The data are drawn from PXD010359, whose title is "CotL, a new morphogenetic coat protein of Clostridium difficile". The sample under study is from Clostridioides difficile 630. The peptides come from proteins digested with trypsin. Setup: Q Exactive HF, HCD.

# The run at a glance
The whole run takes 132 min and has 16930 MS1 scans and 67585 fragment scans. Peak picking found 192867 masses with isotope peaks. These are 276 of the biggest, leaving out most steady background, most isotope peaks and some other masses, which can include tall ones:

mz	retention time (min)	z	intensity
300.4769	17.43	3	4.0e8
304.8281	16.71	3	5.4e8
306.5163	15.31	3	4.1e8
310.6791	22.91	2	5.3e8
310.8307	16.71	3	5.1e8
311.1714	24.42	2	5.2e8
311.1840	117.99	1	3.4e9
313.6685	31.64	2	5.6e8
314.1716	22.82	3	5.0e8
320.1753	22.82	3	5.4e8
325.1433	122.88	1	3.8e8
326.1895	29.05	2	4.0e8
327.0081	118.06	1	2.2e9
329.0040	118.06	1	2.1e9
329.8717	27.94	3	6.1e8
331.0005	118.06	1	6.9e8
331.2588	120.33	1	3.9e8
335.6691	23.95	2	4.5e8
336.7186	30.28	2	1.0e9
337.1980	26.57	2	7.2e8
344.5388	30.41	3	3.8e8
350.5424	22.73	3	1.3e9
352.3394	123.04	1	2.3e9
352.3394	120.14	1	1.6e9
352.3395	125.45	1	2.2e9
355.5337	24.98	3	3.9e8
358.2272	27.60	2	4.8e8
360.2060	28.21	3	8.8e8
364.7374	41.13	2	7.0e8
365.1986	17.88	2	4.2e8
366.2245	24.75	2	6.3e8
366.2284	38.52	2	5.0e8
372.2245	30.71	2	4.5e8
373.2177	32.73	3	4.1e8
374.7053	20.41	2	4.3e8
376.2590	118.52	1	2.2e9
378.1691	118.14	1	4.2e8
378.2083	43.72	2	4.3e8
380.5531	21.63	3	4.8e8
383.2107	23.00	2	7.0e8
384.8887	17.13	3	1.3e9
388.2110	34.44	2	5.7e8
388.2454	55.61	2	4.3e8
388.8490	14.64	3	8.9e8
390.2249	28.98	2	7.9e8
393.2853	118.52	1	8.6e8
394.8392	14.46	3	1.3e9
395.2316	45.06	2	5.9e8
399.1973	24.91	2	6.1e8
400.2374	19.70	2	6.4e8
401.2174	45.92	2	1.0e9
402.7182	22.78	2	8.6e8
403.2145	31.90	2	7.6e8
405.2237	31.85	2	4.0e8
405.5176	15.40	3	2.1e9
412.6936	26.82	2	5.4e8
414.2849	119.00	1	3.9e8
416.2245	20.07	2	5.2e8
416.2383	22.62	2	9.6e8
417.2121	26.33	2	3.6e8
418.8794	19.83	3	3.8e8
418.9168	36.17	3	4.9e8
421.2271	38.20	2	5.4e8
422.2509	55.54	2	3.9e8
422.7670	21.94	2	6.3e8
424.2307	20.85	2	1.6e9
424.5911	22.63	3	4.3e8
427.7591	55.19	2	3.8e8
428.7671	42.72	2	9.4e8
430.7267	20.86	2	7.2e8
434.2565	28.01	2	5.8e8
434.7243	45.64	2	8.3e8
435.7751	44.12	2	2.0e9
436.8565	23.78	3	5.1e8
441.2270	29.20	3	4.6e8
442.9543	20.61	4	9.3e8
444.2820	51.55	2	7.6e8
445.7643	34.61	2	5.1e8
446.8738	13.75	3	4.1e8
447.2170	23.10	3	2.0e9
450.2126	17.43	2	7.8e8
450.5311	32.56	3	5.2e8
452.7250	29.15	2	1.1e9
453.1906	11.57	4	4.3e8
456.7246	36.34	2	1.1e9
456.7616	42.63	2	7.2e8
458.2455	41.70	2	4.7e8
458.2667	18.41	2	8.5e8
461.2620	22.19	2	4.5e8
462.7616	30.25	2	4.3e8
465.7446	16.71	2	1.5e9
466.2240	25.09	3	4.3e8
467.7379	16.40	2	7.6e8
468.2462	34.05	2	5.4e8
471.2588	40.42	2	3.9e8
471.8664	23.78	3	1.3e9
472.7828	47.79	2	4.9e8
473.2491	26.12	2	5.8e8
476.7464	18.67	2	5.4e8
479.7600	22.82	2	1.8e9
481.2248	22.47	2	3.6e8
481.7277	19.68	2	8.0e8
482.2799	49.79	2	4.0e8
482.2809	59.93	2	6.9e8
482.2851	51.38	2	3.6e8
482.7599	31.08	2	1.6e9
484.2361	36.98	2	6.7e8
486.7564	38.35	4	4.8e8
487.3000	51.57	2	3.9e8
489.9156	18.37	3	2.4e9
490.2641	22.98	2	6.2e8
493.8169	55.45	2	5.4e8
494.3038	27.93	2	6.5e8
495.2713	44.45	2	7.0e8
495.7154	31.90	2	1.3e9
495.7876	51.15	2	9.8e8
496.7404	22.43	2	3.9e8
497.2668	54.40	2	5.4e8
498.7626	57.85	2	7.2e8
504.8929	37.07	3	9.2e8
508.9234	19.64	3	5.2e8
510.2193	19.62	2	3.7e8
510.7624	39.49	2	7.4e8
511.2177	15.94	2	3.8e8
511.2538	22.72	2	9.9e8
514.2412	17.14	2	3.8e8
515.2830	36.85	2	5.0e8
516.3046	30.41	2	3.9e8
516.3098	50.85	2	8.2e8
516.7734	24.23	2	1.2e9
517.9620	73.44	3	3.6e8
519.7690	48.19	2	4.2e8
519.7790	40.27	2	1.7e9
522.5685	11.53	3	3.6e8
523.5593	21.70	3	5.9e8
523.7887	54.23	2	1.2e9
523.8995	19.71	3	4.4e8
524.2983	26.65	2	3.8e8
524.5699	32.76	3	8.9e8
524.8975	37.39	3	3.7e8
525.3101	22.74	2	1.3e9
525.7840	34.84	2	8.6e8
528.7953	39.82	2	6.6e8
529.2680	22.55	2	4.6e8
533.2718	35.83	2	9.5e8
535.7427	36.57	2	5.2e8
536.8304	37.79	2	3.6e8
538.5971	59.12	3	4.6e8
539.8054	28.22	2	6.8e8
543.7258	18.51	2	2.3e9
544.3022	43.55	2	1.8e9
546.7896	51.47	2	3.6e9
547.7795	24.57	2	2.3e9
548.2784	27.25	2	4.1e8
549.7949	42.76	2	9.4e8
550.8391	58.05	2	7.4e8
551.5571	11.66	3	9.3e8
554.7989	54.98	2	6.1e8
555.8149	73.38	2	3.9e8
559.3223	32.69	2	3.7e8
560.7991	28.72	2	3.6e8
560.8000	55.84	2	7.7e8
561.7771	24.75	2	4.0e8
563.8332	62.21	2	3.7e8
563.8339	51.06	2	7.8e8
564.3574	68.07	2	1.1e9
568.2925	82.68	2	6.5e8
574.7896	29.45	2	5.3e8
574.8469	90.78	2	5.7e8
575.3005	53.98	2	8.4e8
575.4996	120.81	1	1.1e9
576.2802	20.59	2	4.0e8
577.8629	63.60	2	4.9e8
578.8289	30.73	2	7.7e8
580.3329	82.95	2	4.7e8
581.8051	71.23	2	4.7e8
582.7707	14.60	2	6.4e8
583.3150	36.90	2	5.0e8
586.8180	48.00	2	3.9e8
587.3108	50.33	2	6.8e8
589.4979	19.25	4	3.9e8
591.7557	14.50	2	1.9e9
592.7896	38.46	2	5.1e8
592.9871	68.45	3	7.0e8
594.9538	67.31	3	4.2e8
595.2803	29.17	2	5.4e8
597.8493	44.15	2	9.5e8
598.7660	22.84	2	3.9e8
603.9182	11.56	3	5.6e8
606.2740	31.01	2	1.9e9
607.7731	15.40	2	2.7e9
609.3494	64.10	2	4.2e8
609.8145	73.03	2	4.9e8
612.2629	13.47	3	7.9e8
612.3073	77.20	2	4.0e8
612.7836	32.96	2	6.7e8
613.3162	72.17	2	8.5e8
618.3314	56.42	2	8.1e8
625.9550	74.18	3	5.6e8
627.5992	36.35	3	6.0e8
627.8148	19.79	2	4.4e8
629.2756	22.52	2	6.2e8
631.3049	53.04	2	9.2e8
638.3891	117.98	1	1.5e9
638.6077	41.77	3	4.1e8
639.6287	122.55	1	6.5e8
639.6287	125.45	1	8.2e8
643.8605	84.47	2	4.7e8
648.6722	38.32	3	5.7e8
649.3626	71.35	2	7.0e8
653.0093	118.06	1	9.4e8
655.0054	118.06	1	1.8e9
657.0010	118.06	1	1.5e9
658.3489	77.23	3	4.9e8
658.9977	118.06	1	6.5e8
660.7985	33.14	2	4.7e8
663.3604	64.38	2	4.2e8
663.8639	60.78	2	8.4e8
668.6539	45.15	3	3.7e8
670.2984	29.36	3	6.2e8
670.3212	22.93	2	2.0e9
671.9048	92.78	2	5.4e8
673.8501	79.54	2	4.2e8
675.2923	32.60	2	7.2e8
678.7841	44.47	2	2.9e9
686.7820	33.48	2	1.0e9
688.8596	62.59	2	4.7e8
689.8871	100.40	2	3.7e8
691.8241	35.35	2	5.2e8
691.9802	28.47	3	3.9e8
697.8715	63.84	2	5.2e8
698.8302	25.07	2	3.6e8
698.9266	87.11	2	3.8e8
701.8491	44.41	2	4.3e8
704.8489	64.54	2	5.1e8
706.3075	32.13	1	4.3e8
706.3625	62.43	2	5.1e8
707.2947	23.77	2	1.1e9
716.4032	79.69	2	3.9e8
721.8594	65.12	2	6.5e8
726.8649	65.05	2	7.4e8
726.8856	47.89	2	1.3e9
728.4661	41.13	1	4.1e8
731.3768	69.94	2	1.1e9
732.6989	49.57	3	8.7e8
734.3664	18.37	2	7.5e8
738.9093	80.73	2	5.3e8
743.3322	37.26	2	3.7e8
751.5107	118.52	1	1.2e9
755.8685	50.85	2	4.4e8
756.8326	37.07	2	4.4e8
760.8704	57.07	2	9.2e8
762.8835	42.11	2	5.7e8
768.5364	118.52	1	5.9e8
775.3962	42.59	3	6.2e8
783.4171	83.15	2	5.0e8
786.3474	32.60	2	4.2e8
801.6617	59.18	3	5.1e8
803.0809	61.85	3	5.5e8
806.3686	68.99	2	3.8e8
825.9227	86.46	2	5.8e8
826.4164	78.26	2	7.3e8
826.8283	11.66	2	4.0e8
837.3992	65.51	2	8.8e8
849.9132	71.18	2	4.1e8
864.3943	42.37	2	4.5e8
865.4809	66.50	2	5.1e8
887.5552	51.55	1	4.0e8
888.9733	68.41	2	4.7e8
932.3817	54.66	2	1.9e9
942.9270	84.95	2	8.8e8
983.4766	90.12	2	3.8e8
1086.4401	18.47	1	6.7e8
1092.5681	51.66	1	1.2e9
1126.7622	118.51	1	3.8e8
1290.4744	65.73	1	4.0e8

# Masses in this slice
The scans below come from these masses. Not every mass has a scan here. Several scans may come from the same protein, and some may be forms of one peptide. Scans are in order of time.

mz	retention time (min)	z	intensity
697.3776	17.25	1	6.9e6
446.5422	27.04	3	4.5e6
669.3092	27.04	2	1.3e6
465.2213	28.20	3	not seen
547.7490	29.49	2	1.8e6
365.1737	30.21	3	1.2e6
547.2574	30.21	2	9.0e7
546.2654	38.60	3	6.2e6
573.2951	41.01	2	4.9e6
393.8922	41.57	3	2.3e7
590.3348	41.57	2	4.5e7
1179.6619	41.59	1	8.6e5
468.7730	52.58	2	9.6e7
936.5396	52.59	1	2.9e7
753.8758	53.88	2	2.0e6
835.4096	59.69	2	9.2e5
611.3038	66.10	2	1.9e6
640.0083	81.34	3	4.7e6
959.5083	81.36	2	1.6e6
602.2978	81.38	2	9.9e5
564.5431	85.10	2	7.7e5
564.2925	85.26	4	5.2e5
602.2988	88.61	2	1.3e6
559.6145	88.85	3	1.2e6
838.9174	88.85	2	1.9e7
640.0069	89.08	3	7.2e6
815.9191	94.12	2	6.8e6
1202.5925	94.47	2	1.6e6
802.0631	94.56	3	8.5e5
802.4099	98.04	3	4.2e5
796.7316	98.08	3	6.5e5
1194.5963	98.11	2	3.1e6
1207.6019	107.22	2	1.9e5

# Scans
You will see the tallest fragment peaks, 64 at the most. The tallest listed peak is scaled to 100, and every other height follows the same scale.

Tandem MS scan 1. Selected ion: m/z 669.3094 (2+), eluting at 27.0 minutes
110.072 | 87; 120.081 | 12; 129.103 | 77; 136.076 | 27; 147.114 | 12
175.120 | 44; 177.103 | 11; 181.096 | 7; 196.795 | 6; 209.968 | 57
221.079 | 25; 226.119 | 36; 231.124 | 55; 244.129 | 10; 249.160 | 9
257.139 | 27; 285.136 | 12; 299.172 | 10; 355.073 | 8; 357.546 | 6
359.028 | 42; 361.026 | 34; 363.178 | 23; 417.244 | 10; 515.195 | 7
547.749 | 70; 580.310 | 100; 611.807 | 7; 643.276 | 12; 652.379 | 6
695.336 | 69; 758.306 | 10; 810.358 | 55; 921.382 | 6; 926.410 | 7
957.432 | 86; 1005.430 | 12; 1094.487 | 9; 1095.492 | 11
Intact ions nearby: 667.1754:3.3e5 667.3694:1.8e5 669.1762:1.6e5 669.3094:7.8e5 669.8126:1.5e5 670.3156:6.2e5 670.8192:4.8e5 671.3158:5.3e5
Ranking:
1. DKHFDN(deam)YIER (high, 99%)
Interpreted peaks:
110.072 immonium H
120.081 immonium F
136.076 immonium Y
175.120 y1
226.119 b2-H2O
244.129 b2
257.139 HF-CO internal
285.136 HF internal
363.178 b3-H2O
417.244 y3
547.749 y8(2+)
580.310 y4
611.807 y9(2+)
643.276 b5
695.336 y5
758.306 b6
810.358 y6
921.382 b7
957.432 y7
1094.487 y8
1095.492 y8 iso1

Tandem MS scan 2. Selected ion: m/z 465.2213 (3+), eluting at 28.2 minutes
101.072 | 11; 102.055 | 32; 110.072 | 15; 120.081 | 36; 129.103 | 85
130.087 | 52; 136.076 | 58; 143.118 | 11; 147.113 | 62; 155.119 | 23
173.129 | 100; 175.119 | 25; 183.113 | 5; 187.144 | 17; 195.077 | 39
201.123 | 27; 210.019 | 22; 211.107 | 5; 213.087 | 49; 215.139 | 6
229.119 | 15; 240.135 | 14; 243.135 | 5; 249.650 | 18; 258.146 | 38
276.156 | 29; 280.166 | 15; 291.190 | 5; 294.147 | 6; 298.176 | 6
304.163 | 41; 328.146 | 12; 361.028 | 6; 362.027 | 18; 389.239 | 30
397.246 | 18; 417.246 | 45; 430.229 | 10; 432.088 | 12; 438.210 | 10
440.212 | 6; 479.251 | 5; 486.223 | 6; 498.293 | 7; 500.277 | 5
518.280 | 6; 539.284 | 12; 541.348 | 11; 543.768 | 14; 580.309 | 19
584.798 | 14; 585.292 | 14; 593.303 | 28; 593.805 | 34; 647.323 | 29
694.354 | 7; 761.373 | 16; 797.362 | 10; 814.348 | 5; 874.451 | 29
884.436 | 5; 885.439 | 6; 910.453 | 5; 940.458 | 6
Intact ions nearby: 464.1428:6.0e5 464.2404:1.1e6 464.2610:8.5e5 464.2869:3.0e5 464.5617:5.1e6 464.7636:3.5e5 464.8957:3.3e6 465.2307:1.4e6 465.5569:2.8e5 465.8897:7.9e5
Ranking:
1. DKH(cam)FDNYIER (low, 40%)
2. DK(cam)HFDNYIER (very low, 20%)
3. (cam)-DKHFDNYIER (very low, 10%)
Interpreted peaks (best match):
102.055 immonium E
110.072 immonium H
120.081 immonium F
136.076 immonium Y
175.119 y1
304.163 y2
417.246 y3
438.210 b3
580.309 y4
694.354 y5
814.348 b6

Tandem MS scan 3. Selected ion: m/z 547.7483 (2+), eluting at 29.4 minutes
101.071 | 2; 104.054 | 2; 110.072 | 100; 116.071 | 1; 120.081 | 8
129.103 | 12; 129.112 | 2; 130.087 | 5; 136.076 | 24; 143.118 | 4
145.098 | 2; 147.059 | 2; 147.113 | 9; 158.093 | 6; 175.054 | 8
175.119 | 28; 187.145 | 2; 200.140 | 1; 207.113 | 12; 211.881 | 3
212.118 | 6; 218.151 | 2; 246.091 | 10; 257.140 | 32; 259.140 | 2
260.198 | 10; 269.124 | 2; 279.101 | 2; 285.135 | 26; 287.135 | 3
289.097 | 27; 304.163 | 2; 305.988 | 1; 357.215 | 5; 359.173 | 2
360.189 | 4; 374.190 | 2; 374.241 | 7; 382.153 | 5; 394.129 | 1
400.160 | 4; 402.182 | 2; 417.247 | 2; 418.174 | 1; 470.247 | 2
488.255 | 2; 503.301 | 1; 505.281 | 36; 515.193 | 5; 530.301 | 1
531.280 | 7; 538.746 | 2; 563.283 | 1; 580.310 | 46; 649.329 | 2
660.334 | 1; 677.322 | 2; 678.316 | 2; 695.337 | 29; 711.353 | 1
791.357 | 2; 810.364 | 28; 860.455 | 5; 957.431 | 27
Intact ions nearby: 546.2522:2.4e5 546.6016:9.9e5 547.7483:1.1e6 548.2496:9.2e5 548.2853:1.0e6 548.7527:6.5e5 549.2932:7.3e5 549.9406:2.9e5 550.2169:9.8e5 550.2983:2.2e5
Against scan 1, this peptide measures about 243.12 Da lighter. Recurring here: scan 1's y1, y3, y4, y5, y6 and y7. Shifted by that mass: that scan's b5 to 400.160 (b3 here), b6 to 515.193 (b4 here).
Ranking:
1. HFDN(deam)YIER (high, 99%)
Interpreted peaks:
110.072 immonium H
120.081 immonium F
129.112 immonium R
136.076 immonium Y
158.093 y1-NH3
175.119 y1
257.140 a2
285.135 b2
287.135 y2-NH3
304.163 y2
382.153 b3-H2O
400.160 b3
417.247 y3
515.193 b4
538.746 prec-H2O(2+)
563.283 y4-NH3
580.310 y4
677.322 y5-H2O
678.316 y5-NH3
695.337 y5
810.364 y6
957.431 y7

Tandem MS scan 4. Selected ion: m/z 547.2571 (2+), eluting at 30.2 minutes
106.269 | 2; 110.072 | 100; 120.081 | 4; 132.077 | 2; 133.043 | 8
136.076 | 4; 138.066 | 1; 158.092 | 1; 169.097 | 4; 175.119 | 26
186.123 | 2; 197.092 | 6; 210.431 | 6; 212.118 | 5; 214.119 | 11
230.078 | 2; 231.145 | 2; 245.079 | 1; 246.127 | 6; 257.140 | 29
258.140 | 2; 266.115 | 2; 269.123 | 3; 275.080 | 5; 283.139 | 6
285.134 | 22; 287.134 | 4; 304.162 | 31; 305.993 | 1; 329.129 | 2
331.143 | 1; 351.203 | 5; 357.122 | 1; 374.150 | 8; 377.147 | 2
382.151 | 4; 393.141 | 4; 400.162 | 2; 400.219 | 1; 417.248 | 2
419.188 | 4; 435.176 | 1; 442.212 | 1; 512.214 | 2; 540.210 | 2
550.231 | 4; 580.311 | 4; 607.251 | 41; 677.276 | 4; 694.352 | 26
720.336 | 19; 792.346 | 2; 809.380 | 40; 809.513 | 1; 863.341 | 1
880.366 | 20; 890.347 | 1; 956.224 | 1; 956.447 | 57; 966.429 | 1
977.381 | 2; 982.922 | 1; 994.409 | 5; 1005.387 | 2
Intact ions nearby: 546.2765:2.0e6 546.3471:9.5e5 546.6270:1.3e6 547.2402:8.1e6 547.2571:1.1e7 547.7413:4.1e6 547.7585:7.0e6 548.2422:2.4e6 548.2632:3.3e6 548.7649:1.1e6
Against scan 3, the neutral mass is about 0.98 Da lighter. Recurring here: that scan's b2, b3, y1, y2, y3 and y4. Shifted by that mass: scan 3's y5 to 694.352, y6 to 809.380, y7 to 956.447.
Ranking:
1. HFDNYIER (high, 99%)
Interpreted peaks:
110.072 immonium H
120.081 immonium F
136.076 immonium Y
158.092 y1-NH3
175.119 y1
230.078 DN internal
257.140 a2
285.134 b2
287.134 y2-NH3
304.162 y2
377.147 FDN internal
382.151 b3-H2O
393.141 DNY internal
400.162 b3
400.219 y3-NH3
417.248 y3
540.210 FDNY internal
580.311 y4
694.352 y5
792.346 y6-NH3
809.380 y6
956.447 y7
Looks chimeric with: VNC(cam)LGMDER (2+, m/z 547.24): b2 214.119, b3 374.150, y3 419.188, y4 550.231, y5 607.251, y6 720.336, y7 880.366, y8 994.409

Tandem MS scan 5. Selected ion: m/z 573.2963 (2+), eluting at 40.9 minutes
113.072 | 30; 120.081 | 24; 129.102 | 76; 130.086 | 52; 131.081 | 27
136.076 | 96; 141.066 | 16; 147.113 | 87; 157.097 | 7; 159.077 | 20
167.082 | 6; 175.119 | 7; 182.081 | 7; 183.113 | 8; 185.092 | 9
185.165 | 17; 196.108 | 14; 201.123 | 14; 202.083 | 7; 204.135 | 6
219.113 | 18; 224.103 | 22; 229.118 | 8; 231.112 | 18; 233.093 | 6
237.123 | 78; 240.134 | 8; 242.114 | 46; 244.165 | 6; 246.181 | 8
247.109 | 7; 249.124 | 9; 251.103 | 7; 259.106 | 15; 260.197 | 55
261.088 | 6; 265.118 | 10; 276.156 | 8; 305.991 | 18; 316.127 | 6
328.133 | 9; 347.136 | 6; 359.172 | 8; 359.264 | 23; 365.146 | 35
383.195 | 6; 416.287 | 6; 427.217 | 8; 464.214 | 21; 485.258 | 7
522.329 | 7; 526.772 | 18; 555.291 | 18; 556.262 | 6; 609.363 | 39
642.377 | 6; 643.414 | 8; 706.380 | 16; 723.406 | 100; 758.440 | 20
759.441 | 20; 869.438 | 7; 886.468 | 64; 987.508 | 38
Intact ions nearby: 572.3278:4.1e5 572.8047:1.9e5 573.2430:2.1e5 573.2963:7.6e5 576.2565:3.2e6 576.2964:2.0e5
Ranking:
1. GTTYNSYVLK (high, 99%)
Interpreted peaks:
129.102 y1-H2O
130.086 y1-NH3
131.081 a2
136.076 immonium Y
141.066 b2-H2O
147.113 y1
159.077 b2
202.083 NS internal
233.093 SY-H2O internal
237.123 TY-CO internal
242.114 b3-H2O
247.109 TY-H2O internal
251.103 SY internal
260.197 y2
265.118 TY internal
347.136 YNS-H2O internal
359.264 y3
365.146 YNS internal
464.214 NSYV internal
485.258 y8-H2O(2+)
522.329 y4
609.363 y5
706.380 y6-NH3
723.406 y6
869.438 y7-NH3
886.468 y7
987.508 y8

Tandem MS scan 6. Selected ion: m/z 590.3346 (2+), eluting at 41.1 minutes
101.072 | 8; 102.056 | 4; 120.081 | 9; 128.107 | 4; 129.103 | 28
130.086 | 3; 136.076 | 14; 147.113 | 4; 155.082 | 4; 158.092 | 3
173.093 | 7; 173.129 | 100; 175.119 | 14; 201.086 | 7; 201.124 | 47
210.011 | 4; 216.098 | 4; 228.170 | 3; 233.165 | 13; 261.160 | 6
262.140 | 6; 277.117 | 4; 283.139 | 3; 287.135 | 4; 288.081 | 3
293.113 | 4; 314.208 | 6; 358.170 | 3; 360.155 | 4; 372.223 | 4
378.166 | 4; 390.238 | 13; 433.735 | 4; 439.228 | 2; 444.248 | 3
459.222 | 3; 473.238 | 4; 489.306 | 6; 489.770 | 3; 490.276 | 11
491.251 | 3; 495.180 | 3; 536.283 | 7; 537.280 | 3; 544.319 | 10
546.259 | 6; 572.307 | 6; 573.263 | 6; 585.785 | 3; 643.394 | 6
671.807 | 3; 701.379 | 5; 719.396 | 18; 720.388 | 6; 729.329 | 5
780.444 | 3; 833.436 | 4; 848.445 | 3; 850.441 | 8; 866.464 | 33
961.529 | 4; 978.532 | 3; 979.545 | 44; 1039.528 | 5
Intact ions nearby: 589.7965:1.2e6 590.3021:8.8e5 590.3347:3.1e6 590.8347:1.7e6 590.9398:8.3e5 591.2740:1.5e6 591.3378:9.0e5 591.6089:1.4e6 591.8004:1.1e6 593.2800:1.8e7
Ranking:
1. TVLFETVKDK (high, 99%)
Interpreted peaks:
102.056 immonium E
120.081 immonium F
129.103 y1-H2O
130.086 y1-NH3
147.113 y1
173.129 a2
201.124 b2
228.170 VK internal
233.165 LF-CO internal
261.160 LF internal
262.140 y2
277.117 FE internal
314.208 b3
360.155 FET-H2O internal
372.223 y3-H2O
378.166 FET internal
390.238 y3
433.735 y7(2+)
444.248 TVKD internal
489.306 y4
490.276 y8(2+)
491.251 LFET internal
572.307 b5-H2O
701.379 y6-H2O
719.396 y6
848.445 y7-H2O
866.464 y7
961.529 y8-H2O
979.545 y8

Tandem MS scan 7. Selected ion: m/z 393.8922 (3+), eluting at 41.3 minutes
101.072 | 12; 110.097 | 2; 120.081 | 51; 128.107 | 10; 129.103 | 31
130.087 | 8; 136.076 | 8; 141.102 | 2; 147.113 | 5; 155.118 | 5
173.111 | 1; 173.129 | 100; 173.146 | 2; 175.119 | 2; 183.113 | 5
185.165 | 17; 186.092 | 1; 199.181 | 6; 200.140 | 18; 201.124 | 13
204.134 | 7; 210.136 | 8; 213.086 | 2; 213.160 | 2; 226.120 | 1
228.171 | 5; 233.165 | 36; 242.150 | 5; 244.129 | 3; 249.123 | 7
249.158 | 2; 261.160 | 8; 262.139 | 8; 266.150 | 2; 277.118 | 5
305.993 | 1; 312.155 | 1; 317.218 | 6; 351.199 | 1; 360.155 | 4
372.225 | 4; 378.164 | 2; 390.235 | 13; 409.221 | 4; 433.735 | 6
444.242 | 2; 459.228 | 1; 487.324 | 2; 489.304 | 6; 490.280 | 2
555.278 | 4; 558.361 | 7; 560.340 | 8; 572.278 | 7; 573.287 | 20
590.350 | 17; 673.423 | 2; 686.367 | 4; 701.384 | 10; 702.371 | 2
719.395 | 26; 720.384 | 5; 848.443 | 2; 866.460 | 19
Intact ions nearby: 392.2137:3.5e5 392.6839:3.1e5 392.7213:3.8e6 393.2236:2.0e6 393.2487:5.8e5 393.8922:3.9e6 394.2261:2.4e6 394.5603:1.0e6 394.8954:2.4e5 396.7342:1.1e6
Same neutral mass as scan 6, in a different charge state and at about the same time. Shared peaks include scan 6's y1, y2, y3, y4, y6, y7, y7(2+) and y8(2+).
Ranking:
1. TVLFETVKDK (high, 99%)
Interpreted peaks:
120.081 immonium F
129.103 y1-H2O
130.087 y1-NH3
147.113 y1
173.129 a2
183.113 b2-H2O
185.165 VL-CO internal
201.124 b2
213.160 VL internal
228.171 VK internal
233.165 LF-CO internal
244.129 y2-H2O
249.123 FE-CO internal
261.160 LF internal
262.139 y2
277.118 FE internal
351.199 y6-H2O(2+)
360.155 FET-H2O internal
372.225 y3-H2O
378.164 FET internal
390.235 y3
433.735 y7(2+)
444.242 TVKD internal
489.304 y4
490.280 y8(2+)
590.350 y5
701.384 y6-H2O
702.371 y6-NH3
719.395 y6
866.460 y7

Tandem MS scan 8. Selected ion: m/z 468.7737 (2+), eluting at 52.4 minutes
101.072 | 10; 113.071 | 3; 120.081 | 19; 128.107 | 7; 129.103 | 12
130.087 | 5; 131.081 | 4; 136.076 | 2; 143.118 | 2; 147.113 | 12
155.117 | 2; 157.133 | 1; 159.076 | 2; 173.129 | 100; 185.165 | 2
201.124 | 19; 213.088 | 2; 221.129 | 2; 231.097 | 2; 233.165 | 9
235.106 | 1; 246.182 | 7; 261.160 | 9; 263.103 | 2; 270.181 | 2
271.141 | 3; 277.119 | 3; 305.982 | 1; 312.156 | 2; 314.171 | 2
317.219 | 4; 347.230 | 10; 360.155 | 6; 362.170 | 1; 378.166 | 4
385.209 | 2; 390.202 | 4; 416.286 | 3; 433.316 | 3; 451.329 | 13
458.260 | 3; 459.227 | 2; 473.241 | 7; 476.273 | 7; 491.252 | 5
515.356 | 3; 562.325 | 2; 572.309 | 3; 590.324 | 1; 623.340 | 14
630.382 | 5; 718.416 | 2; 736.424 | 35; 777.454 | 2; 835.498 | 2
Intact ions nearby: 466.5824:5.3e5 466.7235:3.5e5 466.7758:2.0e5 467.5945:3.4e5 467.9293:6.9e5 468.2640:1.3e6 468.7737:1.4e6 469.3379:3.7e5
Relative to scan 6, this peptide measures about 243.12 Da lighter. Shared peaks include that scan's b2 and y1. Shifted by that mass: scan 6's y4 to 246.182 (y2 here), y6 to 476.273 (y4 here), y7 to 623.340 (y5 here), y8 to 736.424 (y6 here).
Ranking:
1. TVLFETVK (high, 99%)
Interpreted peaks:
120.081 immonium F
129.103 y1-H2O
130.087 y1-NH3
147.113 y1
173.129 a2
201.124 b2
213.088 ET-H2O internal
231.097 ET internal
233.165 LF-CO internal
246.182 y2
261.160 LF internal
277.119 FE internal
347.230 y3
360.155 FET-H2O internal
378.166 FET internal
390.202 LFE internal
458.260 y4-H2O
476.273 y4
491.252 LFET internal
562.325 a5
572.309 b5-H2O
590.324 b5
623.340 y5
718.416 y6-H2O
736.424 y6
835.498 y7
Looks chimeric with: GTFDVVAVK (2+, m/z 468.26): b2 159.076, y3 317.219, y4 416.286, y5 515.356, y6 630.382, y7 777.454

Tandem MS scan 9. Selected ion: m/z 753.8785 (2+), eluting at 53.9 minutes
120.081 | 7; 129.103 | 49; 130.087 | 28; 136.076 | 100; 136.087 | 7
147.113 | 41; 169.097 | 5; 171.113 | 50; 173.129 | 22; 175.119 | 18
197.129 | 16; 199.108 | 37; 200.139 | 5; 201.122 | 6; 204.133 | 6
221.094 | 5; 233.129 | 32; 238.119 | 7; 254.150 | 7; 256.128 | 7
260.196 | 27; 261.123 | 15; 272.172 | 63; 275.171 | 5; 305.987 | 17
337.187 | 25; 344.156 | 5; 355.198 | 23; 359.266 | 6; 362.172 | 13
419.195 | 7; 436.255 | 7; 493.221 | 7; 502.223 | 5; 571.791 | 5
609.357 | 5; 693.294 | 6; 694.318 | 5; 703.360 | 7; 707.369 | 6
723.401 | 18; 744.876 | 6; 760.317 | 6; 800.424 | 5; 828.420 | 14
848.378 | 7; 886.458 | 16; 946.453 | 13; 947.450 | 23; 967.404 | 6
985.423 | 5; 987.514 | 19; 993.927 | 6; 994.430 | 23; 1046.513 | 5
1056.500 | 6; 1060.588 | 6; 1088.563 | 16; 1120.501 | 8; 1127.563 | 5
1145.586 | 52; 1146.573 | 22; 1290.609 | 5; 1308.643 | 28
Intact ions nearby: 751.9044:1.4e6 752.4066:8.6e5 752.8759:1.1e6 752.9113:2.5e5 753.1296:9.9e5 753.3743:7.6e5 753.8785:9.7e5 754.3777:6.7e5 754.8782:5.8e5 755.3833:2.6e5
Relative to scan 5, this peptide measures about 361.16 Da heavier. The peaks in common include that scan's y1, y2, y3, y5, y6, y7 and y8.
Ranking:
1. TPYGTTYNSYVLK (high, 99%)
Interpreted peaks:
129.103 y1-H2O
130.087 y1-NH3
136.076 immonium Y
147.113 y1
171.113 a2
199.108 b2
221.094 YG internal
233.129 PY-CO internal
260.196 y2
261.123 PY internal
344.156 b3-H2O
359.266 y3
362.172 b3
419.195 b4
502.223 b5-H2O
609.357 y5
703.360 y12(2+)
723.401 y6
744.876 prec-H2O(2+)
886.458 y7
967.404 b9-H2O
985.423 b9
987.514 y8
1088.563 y9
1127.563 y10-H2O
1145.586 y10
1308.643 y11

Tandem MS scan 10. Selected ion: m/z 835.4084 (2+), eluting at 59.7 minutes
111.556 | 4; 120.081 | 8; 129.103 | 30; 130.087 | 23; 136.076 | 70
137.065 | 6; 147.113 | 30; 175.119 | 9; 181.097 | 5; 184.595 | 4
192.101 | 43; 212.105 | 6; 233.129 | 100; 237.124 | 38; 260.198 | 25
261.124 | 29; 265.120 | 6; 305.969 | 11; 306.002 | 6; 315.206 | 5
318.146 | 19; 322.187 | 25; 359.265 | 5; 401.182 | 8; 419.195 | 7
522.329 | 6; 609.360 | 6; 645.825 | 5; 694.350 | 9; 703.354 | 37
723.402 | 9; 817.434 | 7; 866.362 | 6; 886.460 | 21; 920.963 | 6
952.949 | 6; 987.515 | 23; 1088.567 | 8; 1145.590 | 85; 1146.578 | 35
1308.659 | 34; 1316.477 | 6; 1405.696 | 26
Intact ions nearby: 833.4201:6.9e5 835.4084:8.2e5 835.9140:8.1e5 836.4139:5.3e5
Relative to scan 9, this peptide measures about 163.06 Da heavier. The peaks in common include scan 9's y5, y6, y7, y8, y9, y10, y11 and y12(2+).
Ranking:
1. YTPYGTTYNSYVLK (high, 99%)
Interpreted peaks:
129.103 y1-H2O
130.087 y1-NH3
136.076 immonium Y
147.113 y1
233.129 PY-CO internal
237.124 a2
260.198 y2
261.124 PY internal
265.120 b2
318.146 PYG internal
359.265 y3
419.195 TPYG internal
522.329 y4
609.360 y5
645.825 y11-H2O(2+)
694.350 y12-H2O(2+)
703.354 y12(2+)
723.402 y6
886.460 y7
987.515 y8
1088.567 y9
1145.590 y10
1308.659 y11
1405.696 y12

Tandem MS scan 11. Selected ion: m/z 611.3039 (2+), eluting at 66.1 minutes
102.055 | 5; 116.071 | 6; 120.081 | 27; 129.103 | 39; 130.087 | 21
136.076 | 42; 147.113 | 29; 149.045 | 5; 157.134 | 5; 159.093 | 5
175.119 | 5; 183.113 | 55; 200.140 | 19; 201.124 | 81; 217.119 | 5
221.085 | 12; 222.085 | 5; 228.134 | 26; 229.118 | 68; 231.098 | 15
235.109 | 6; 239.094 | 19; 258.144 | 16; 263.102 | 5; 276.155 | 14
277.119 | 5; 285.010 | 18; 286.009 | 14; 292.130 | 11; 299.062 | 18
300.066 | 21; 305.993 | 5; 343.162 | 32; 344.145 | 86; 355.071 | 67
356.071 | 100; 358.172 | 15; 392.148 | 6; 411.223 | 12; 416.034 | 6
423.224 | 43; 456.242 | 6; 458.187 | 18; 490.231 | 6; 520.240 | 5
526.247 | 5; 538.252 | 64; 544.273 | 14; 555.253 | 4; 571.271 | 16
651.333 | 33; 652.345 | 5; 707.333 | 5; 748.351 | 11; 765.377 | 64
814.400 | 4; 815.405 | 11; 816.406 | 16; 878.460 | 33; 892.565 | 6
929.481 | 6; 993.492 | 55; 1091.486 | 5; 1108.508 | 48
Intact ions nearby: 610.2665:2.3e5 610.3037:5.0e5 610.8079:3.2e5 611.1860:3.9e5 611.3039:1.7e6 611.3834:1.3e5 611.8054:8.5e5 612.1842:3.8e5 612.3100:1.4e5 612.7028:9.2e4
Ranking:
1. LN(deam)DLNIDFEK (high, 99%)
Interpreted peaks:
102.055 immonium E
120.081 immonium F
129.103 y1-H2O
130.087 y1-NH3
147.113 y1
200.140 LN-CO internal
201.124 a2
228.134 LN internal
229.118 b2
235.109 DF-CO internal
258.144 y2-H2O
263.102 DF internal
276.155 y2
277.119 FE internal
343.162 DLN internal
344.145 b3
392.148 DFE internal
423.224 y3
456.242 DLNI internal
458.187 N(deam)DLN internal
490.231 NIDF internal
520.240 y4-H2O
538.252 y4
571.271 b5
651.333 y5
748.351 y6-NH3
765.377 y6
878.460 y7
993.492 y8
1091.486 y9-NH3
1108.508 y9

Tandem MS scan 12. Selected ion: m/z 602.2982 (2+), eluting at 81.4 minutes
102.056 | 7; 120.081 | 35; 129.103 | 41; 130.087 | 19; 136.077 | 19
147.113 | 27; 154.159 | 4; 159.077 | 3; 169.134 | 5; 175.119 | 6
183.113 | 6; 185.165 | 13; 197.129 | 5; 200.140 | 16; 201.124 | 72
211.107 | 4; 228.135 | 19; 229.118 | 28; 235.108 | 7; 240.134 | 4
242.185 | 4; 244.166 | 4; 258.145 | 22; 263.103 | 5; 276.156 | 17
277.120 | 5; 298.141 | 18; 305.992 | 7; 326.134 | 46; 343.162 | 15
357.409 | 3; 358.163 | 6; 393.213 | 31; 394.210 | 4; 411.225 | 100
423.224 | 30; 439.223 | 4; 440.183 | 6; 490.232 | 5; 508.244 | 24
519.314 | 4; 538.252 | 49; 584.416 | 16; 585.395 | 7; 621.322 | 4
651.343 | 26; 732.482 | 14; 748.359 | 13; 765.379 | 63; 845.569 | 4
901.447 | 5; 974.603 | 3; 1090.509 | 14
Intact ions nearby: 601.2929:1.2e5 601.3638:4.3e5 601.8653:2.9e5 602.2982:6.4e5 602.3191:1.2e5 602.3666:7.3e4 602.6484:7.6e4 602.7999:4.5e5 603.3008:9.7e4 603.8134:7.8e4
Ranking: unidentified

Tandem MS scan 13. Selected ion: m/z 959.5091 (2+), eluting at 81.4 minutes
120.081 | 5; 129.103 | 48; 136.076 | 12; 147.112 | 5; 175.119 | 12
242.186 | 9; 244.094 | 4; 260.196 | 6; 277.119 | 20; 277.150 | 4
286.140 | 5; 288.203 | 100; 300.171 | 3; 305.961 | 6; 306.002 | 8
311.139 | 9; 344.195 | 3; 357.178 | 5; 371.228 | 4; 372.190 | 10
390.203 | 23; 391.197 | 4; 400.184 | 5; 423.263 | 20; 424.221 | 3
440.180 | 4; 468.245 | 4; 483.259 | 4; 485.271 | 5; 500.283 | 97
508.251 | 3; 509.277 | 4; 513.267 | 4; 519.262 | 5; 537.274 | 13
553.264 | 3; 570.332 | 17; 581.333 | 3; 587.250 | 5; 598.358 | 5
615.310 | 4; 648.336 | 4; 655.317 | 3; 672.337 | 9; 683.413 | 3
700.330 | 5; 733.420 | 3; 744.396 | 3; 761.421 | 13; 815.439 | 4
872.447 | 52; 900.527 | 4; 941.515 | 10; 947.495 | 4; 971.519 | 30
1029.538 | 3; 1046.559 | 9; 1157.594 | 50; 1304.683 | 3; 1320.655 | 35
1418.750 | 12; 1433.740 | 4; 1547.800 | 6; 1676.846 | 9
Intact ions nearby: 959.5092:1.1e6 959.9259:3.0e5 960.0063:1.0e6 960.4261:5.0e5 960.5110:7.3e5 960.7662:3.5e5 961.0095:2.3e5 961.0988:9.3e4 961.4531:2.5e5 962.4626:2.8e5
Ranking:
1. IKENLYWVGSLDPDLR (fairly high, 95%)
Interpreted peaks:
136.076 immonium Y
175.119 y1
242.186 b2
244.094 EN internal
288.203 y2
357.178 ENL internal
371.228 b3
372.190 KEN internal
391.197 NLY internal
468.245 b4-NH3
483.259 y4-NH3
485.271 b4
500.283 y4
581.333 b5-NH3
598.358 b5
615.310 y5
733.420 a6
744.396 b6-NH3
761.421 b6
872.447 y8
947.495 b7
971.519 y9
1029.538 b8-NH3
1046.559 b8
1157.594 y10
1320.655 y11
1418.750 b12
1433.740 y12
1547.800 y13
1676.846 y14

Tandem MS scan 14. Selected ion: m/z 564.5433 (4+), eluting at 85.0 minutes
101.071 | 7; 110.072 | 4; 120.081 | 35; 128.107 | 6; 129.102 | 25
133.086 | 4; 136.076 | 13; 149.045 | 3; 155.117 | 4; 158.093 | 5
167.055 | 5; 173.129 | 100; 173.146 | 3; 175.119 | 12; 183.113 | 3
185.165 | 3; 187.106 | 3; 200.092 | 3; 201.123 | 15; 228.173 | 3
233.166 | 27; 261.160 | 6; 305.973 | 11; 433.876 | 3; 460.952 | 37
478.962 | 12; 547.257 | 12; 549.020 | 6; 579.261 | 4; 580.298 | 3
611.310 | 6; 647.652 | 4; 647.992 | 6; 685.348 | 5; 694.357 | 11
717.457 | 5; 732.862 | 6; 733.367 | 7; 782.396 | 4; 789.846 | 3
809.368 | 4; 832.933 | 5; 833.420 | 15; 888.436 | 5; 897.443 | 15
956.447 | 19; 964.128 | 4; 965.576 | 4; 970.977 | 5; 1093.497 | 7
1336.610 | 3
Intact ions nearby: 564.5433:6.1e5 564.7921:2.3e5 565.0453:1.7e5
Ranking:
1. TVLFETVKDKHFDNYIER with an M+1 precursor (high, 99%)
Interpreted peaks:
110.072 immonium H
120.081 immonium F
136.076 immonium Y
158.093 y1-NH3
173.129 a2
175.119 y1
183.113 b2-H2O
201.123 b2
233.166 LF-CO internal
261.160 LF internal
547.257 y8(2+)
611.310 y9(2+)
647.652 y15(3+)
647.992 y15(3+) iso1
685.348 y16(3+)
694.357 y5
732.862 y11(2+)
733.367 y11(2+) iso1
782.396 y12(2+)
809.368 y6
832.933 y13(2+)
888.436 y14-H2O(2+)
897.443 y14(2+)
956.447 y7
970.977 y15(2+)
1093.497 y8
1336.610 y10

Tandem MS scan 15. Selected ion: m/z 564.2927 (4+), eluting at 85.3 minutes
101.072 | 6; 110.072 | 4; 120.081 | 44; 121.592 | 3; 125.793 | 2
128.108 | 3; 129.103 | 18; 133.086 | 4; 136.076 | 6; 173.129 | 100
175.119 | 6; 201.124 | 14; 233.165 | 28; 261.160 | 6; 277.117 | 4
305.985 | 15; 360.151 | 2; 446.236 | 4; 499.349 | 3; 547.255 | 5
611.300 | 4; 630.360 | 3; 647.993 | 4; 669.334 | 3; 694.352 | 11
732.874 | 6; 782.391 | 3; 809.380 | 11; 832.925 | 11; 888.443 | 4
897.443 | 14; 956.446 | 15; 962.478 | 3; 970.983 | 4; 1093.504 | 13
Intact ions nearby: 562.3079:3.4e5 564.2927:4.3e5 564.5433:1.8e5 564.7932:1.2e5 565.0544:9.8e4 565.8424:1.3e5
Against scan 4, the neutral mass is about 1160.64 Da heavier. The peaks in common include scan 4's y1, y5, y6 and y7.
Ranking:
1. TVLFETVKDKHFDNYIER (high, 99%)
Interpreted peaks:
110.072 immonium H
120.081 immonium F
136.076 immonium Y
173.129 a2
175.119 y1
201.124 b2
233.165 LF-CO internal
261.160 LF internal
277.117 FE internal
547.255 y8(2+)
611.300 y9(2+)
694.352 y5
782.391 y12(2+)
809.380 y6
832.925 y13(2+)
888.443 y14-H2O(2+)
897.443 y14(2+)
956.446 y7
970.983 y15(2+)
1093.504 y8

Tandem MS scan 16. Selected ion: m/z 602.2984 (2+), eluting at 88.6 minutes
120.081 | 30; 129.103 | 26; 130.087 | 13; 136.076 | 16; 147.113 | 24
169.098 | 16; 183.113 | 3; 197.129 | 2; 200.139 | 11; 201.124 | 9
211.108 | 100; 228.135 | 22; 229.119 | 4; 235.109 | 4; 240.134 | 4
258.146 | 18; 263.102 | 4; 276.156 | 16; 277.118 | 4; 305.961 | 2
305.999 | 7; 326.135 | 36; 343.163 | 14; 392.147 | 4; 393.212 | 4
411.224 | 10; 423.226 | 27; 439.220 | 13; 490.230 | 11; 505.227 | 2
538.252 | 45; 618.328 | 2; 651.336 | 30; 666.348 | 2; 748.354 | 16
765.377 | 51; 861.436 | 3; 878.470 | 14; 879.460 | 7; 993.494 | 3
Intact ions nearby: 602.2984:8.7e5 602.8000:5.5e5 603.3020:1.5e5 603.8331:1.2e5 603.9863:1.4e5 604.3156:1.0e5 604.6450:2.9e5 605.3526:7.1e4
Against scan 11, the neutral mass is about 18.01 Da lighter. Recurring here: scan 11's y1, y2, y3, y4, y5, y6, y7 and y8. Shifted by that mass: that scan's b2 to 211.108, b3 to 326.135.
Ranking:
1. LN(-nh3)DLNIDFEK (medium, 70%)
Interpreted peaks:
120.081 immonium F
129.103 y1-H2O
130.087 y1-NH3
147.113 y1
183.113 a2
200.139 LN-CO internal
201.124 DL-CO internal
211.108 b2
228.135 LN internal
229.119 DL internal
235.109 DF-CO internal
258.146 y2-H2O
263.102 DF internal
276.156 y2
277.118 FE internal
326.135 b3
343.163 DLN internal
392.147 DFE internal
411.224 a4
423.226 y3
439.220 b4
490.230 NIDF internal
505.227 IDFE internal
538.252 y4
651.336 y5
666.348 b6
748.354 y6-NH3
765.377 y6
861.436 y7-NH3
878.470 y7
993.494 y8

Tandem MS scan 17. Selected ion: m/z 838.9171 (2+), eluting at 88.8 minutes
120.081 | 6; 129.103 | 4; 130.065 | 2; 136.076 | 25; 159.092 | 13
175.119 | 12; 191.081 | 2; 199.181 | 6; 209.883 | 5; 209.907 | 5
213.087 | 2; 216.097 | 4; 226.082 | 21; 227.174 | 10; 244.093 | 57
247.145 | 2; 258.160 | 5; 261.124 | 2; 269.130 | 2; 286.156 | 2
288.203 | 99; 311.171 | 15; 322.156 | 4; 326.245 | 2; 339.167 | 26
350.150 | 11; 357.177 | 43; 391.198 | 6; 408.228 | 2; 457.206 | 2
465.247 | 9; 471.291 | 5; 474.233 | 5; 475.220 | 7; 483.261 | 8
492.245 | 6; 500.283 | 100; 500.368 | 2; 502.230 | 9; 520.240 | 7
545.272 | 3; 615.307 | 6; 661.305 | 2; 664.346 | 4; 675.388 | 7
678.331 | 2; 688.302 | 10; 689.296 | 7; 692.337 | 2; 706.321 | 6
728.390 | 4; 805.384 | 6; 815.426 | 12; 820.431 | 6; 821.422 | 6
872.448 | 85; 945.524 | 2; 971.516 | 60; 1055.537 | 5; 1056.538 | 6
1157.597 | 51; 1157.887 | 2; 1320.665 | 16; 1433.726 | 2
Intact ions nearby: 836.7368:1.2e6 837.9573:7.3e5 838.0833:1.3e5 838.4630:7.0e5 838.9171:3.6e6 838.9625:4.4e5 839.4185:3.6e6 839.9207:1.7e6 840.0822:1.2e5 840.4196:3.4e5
Relative to scan 13, the neutral mass is about 241.18 Da lighter. Recurring here: that scan's y1, y2, y4, y5, y8, y9, y10 and y11. Shifted by that mass: scan 13's b4 to 244.093 (b2 here), b5 to 357.177 (b3 here), b6 to 520.240 (b4 here), b7 to 706.321 (b5 here), b8 to 805.384 (b6 here).
Ranking:
1. ENLYWVGSLDPDLR (high, 99%)
Interpreted peaks:
136.076 immonium Y
159.092 immonium W
175.119 y1
213.087 DP internal
216.097 a2
226.082 b2-H2O
244.093 b2
258.160 WV-CO internal
286.156 WV internal
288.203 y2
322.156 YW-CO internal
339.167 b3-H2O
350.150 YW internal
357.177 b3
391.198 NLY internal
483.261 y4-NH3
492.245 a4
500.283 y4
502.230 b4-H2O
520.240 b4
615.307 y5
688.302 b5-H2O
689.296 b5-NH3
706.321 b5
728.390 y6
805.384 b6
815.426 y7
872.448 y8
971.516 y9
1157.597 y10
1320.665 y11

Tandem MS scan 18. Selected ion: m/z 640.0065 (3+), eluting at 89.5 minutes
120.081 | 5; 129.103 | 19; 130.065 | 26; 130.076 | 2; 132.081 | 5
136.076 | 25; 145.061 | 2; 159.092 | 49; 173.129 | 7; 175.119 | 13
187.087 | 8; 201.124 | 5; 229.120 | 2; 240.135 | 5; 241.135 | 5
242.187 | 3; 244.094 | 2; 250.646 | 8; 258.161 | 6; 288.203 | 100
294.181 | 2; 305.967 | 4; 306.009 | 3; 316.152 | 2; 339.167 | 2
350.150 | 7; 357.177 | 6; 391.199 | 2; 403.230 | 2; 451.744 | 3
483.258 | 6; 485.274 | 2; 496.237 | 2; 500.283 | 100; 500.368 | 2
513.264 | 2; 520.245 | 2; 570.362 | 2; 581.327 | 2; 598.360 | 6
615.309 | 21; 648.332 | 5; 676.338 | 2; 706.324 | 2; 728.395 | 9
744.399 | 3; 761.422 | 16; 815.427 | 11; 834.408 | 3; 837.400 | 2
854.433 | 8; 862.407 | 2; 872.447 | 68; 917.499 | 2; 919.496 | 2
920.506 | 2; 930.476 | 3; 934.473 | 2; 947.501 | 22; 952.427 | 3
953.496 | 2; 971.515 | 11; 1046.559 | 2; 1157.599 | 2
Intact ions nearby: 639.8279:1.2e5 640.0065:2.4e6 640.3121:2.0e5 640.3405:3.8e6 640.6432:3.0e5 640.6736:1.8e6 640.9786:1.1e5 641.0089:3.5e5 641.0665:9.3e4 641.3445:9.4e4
Same neutral mass as scan 13, in a different charge state, but 8 min later. The peaks in common include that scan's b8, y1, y2, y4, y5, y8, y9 and y10.
Ranking:
1. IKENLYWVGSLDPDLR (high, 99%)
Interpreted peaks:
136.076 immonium Y
145.061 GS internal
159.092 immonium W
173.129 SL-CO internal
175.119 y1
201.124 SL internal
229.120 LD internal
242.187 b2
244.094 EN internal
250.646 y4(2+)
288.203 y2
316.152 SLD internal
339.167 ENL-H2O internal
350.150 YW internal
357.177 ENL internal
391.199 NLY internal
403.230 y3
483.258 y4-NH3
485.274 b4
500.283 y4
570.362 a5
581.327 b5-NH3
598.360 b5
615.309 y5
728.395 y6
744.399 b6-NH3
761.422 b6
815.427 y7
854.433 y8-H2O
872.447 y8
930.476 b7-NH3
947.501 b7
953.496 y9-H2O
971.515 y9
1046.559 b8
1157.599 y10

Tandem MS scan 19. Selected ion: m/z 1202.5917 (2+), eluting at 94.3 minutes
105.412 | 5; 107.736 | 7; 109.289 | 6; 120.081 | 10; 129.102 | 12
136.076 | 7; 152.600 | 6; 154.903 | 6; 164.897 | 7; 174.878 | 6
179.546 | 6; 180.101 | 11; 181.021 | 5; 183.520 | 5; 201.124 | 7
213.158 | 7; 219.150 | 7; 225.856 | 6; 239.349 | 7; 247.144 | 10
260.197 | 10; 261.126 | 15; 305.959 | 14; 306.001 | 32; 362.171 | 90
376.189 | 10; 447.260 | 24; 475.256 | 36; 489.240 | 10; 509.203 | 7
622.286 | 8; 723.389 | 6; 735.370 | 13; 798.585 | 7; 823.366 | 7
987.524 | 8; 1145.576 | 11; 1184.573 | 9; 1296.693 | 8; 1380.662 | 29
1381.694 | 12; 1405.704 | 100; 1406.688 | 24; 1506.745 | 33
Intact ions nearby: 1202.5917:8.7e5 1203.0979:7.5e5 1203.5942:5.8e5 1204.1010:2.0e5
Relative to scan 10, this peptide measures about 734.37 Da heavier. The peaks in common include scan 10's y2, y8, y10 and y12.
Ranking:
1. VFDIIM(ox)YTPYGTTYNSYVLK (fairly high, 90%)
Interpreted peaks:
120.081 immonium F
129.102 y1-H2O
136.076 immonium Y
213.158 VL internal
219.150 a2
247.144 b2
260.197 y2
261.126 IM(ox) internal
362.171 b3
376.189 FDI internal
447.260 a4
475.256 b4
489.240 DIIM(ox) internal
735.370 b6
987.524 y8
1145.576 y10
1405.704 y12
1506.745 y13

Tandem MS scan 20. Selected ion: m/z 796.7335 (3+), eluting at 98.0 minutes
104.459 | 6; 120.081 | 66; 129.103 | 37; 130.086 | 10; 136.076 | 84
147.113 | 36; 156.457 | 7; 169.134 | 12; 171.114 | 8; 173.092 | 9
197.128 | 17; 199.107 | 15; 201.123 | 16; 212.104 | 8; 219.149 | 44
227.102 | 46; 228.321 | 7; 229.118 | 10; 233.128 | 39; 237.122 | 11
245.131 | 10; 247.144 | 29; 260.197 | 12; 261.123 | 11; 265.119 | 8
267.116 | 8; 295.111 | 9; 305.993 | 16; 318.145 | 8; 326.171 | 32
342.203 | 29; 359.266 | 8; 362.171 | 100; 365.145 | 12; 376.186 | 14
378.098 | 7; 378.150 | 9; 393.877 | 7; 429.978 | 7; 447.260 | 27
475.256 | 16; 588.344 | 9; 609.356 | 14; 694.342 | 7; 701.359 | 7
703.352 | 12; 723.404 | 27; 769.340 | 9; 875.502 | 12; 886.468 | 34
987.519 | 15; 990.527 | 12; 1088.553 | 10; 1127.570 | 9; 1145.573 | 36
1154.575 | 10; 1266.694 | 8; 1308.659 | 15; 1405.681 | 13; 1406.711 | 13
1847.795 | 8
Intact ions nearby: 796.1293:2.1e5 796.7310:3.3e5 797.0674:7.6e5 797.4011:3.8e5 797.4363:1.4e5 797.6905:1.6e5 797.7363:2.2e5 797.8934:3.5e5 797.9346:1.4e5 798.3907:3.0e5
Against scan 19, this peptide measures about 15.99 Da lighter. Shared peaks include scan 19's b2, b3, b4, y2, y8, y10 and y12.
Ranking:
1. VFDIIMYTPYGTTYNSYVLK (high, 99%)
Interpreted peaks:
120.081 immonium F
129.103 y1-H2O
130.086 y1-NH3
136.076 immonium Y
147.113 y1
171.114 TP-CO internal
199.107 TP internal
201.123 DI-CO internal
219.149 a2
229.118 DI internal
233.128 PY-CO internal
237.122 YT-CO internal
245.131 IM internal
247.144 b2
260.197 y2
261.123 PY internal
265.119 YT internal
267.116 MY-CO internal
295.111 MY internal
318.145 PYG internal
342.203 DII internal
359.266 y3
362.171 b3
365.145 YNS internal
376.186 FDI internal
447.260 a4
475.256 b4
588.344 b5
609.356 y5
694.342 y12-H2O(2+)
701.359 b6-H2O
703.352 y12(2+)
723.404 y6
886.468 y7
987.519 y8
1088.553 y9
1127.570 y10-H2O
1145.573 y10
1308.659 y11
1405.681 y12

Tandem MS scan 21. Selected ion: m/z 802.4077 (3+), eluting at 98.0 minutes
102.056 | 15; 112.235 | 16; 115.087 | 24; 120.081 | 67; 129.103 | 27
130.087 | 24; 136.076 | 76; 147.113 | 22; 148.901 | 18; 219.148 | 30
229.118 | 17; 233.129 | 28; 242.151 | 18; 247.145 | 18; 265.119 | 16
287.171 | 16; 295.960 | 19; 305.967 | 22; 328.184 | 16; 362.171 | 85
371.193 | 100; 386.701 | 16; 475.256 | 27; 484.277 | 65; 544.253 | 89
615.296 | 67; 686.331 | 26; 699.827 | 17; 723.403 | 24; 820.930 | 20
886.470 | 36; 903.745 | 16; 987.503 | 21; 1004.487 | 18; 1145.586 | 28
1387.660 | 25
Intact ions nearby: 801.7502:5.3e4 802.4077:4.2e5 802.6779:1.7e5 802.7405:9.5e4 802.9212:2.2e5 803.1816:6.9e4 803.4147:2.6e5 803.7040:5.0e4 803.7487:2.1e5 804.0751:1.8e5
Ranking:
1. VFDIIM(ox)YTPYGTTYNSYVLK with an M+1 precursor (fairly high, 90%)
Interpreted peaks:
120.081 immonium F
129.103 y1-H2O
130.087 y1-NH3
136.076 immonium Y
147.113 y1
219.148 a2
247.145 b2
362.171 b3
475.256 b4
723.403 y6
886.470 y7
1145.586 y10

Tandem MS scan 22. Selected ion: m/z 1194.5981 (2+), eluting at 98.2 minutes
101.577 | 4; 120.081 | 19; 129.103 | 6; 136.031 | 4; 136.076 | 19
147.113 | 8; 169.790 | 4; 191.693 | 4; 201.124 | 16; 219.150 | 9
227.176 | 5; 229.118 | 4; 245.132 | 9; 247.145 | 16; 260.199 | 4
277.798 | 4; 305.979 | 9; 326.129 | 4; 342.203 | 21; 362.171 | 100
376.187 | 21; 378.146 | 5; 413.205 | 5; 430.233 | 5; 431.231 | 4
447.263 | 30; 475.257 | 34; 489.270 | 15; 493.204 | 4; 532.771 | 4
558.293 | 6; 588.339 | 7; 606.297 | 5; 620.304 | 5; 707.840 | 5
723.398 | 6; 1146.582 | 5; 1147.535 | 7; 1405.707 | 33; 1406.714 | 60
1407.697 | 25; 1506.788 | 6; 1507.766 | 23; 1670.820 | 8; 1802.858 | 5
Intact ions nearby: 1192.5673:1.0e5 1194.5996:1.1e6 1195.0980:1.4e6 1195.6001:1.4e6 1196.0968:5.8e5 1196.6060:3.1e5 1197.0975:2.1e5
Same neutral mass as scan 20, in a different charge state and at about the same time. The peaks in common include that scan's b2, b3, b4, b5, y1, y2, y6 and y12.
Ranking:
1. VFDIIMYTPYGTTYNSYVLK (fairly high, 90%)
Interpreted peaks:
120.081 immonium F
129.103 y1-H2O
136.076 immonium Y
147.113 y1
201.124 DI-CO internal
219.150 a2
227.176 II internal
229.118 DI internal
245.132 IM internal
247.145 b2
260.199 y2
342.203 DII internal
362.171 b3
376.187 FDI internal
447.263 a4
475.257 b4
489.270 FDII internal
588.339 b5
723.398 y6
1405.707 y12

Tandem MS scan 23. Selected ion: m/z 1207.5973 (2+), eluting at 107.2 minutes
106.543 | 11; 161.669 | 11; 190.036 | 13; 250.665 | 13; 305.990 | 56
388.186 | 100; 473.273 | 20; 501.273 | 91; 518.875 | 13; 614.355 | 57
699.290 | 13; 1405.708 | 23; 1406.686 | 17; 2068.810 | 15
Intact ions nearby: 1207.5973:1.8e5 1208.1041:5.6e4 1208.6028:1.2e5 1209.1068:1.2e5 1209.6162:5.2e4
Ranking:
1. (+26)-VFDIIMYTPYGTTYNSYVLK (low, 40%)
Interpreted peaks:
388.186 b3
473.273 a4
501.273 b4
614.355 b5
1405.708 y12

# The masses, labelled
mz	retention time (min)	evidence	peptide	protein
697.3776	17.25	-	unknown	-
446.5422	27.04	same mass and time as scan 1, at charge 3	DKHFDN(deam)YIER	Oxidoreductase (Q186H7)
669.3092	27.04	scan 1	DKHFDN(deam)YIER	Oxidoreductase (Q186H7)
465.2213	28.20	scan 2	DKH(cam)FDNYIER (only a guess)	Oxidoreductase (Q186H7), if the peptide is right
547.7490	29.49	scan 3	HFDN(deam)YIER	Oxidoreductase (Q186H7)
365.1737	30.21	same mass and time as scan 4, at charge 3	HFDNYIER	Oxidoreductase (Q186H7)
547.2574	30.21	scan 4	HFDNYIER	Oxidoreductase (Q186H7)
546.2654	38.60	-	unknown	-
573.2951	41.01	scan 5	GTTYNSYVLK	Oxidoreductase (Q186H7)
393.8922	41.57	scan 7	TVLFETVKDK	Oxidoreductase (Q186H7)
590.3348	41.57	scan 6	TVLFETVKDK	Oxidoreductase (Q186H7)
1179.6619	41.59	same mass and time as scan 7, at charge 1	TVLFETVKDK	Oxidoreductase (Q186H7)
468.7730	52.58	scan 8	TVLFETVK	Oxidoreductase (Q186H7)
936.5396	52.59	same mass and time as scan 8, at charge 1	TVLFETVK	Oxidoreductase (Q186H7)
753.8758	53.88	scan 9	TPYGTTYNSYVLK	Oxidoreductase (Q186H7)
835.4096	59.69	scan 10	YTPYGTTYNSYVLK	Oxidoreductase (Q186H7)
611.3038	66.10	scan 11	LN(deam)DLNIDFEK	Oxidoreductase (Q186H7)
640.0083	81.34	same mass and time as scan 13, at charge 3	IKENLYWVGSLDPDLR	Oxidoreductase (Q186H7)
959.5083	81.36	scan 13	IKENLYWVGSLDPDLR	Oxidoreductase (Q186H7)
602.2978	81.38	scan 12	unknown	-
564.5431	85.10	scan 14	TVLFETVKDKHFDNYIER with an M+1 precursor	Oxidoreductase (Q186H7)
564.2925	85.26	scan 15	TVLFETVKDKHFDNYIER	Oxidoreductase (Q186H7)
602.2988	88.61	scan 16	LN(-nh3)DLNIDFEK (uncertain)	Oxidoreductase (Q186H7), if the peptide is right
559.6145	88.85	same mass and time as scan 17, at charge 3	ENLYWVGSLDPDLR	Oxidoreductase (Q186H7)
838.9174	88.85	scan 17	ENLYWVGSLDPDLR	Oxidoreductase (Q186H7)
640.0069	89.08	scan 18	IKENLYWVGSLDPDLR	Oxidoreductase (Q186H7)
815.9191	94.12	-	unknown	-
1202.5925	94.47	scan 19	VFDIIM(ox)YTPYGTTYNSYVLK	Oxidoreductase (Q186H7)
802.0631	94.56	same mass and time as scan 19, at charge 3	VFDIIM(ox)YTPYGTTYNSYVLK	Oxidoreductase (Q186H7)
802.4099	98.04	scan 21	VFDIIM(ox)YTPYGTTYNSYVLK with an M+1 precursor	Oxidoreductase (Q186H7)
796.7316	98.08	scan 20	VFDIIMYTPYGTTYNSYVLK	Oxidoreductase (Q186H7)
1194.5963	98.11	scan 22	VFDIIMYTPYGTTYNSYVLK	Oxidoreductase (Q186H7)
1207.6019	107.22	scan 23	(+26)-VFDIIMYTPYGTTYNSYVLK (only a guess)	Oxidoreductase (Q186H7), if the peptide is right

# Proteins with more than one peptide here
- Scans 1, 3, 4, 5, 6, 7, 8, 9, 10, 11, 13, 14, 15, 17, 18, 19, 20, 21 and 22: 12 peptides of Oxidoreductase (CD630_16230, Q186H7). These scans cover residues 8-43 and 48-75 of its 843 residues. Scans 2, 16 and 23 may belong here too.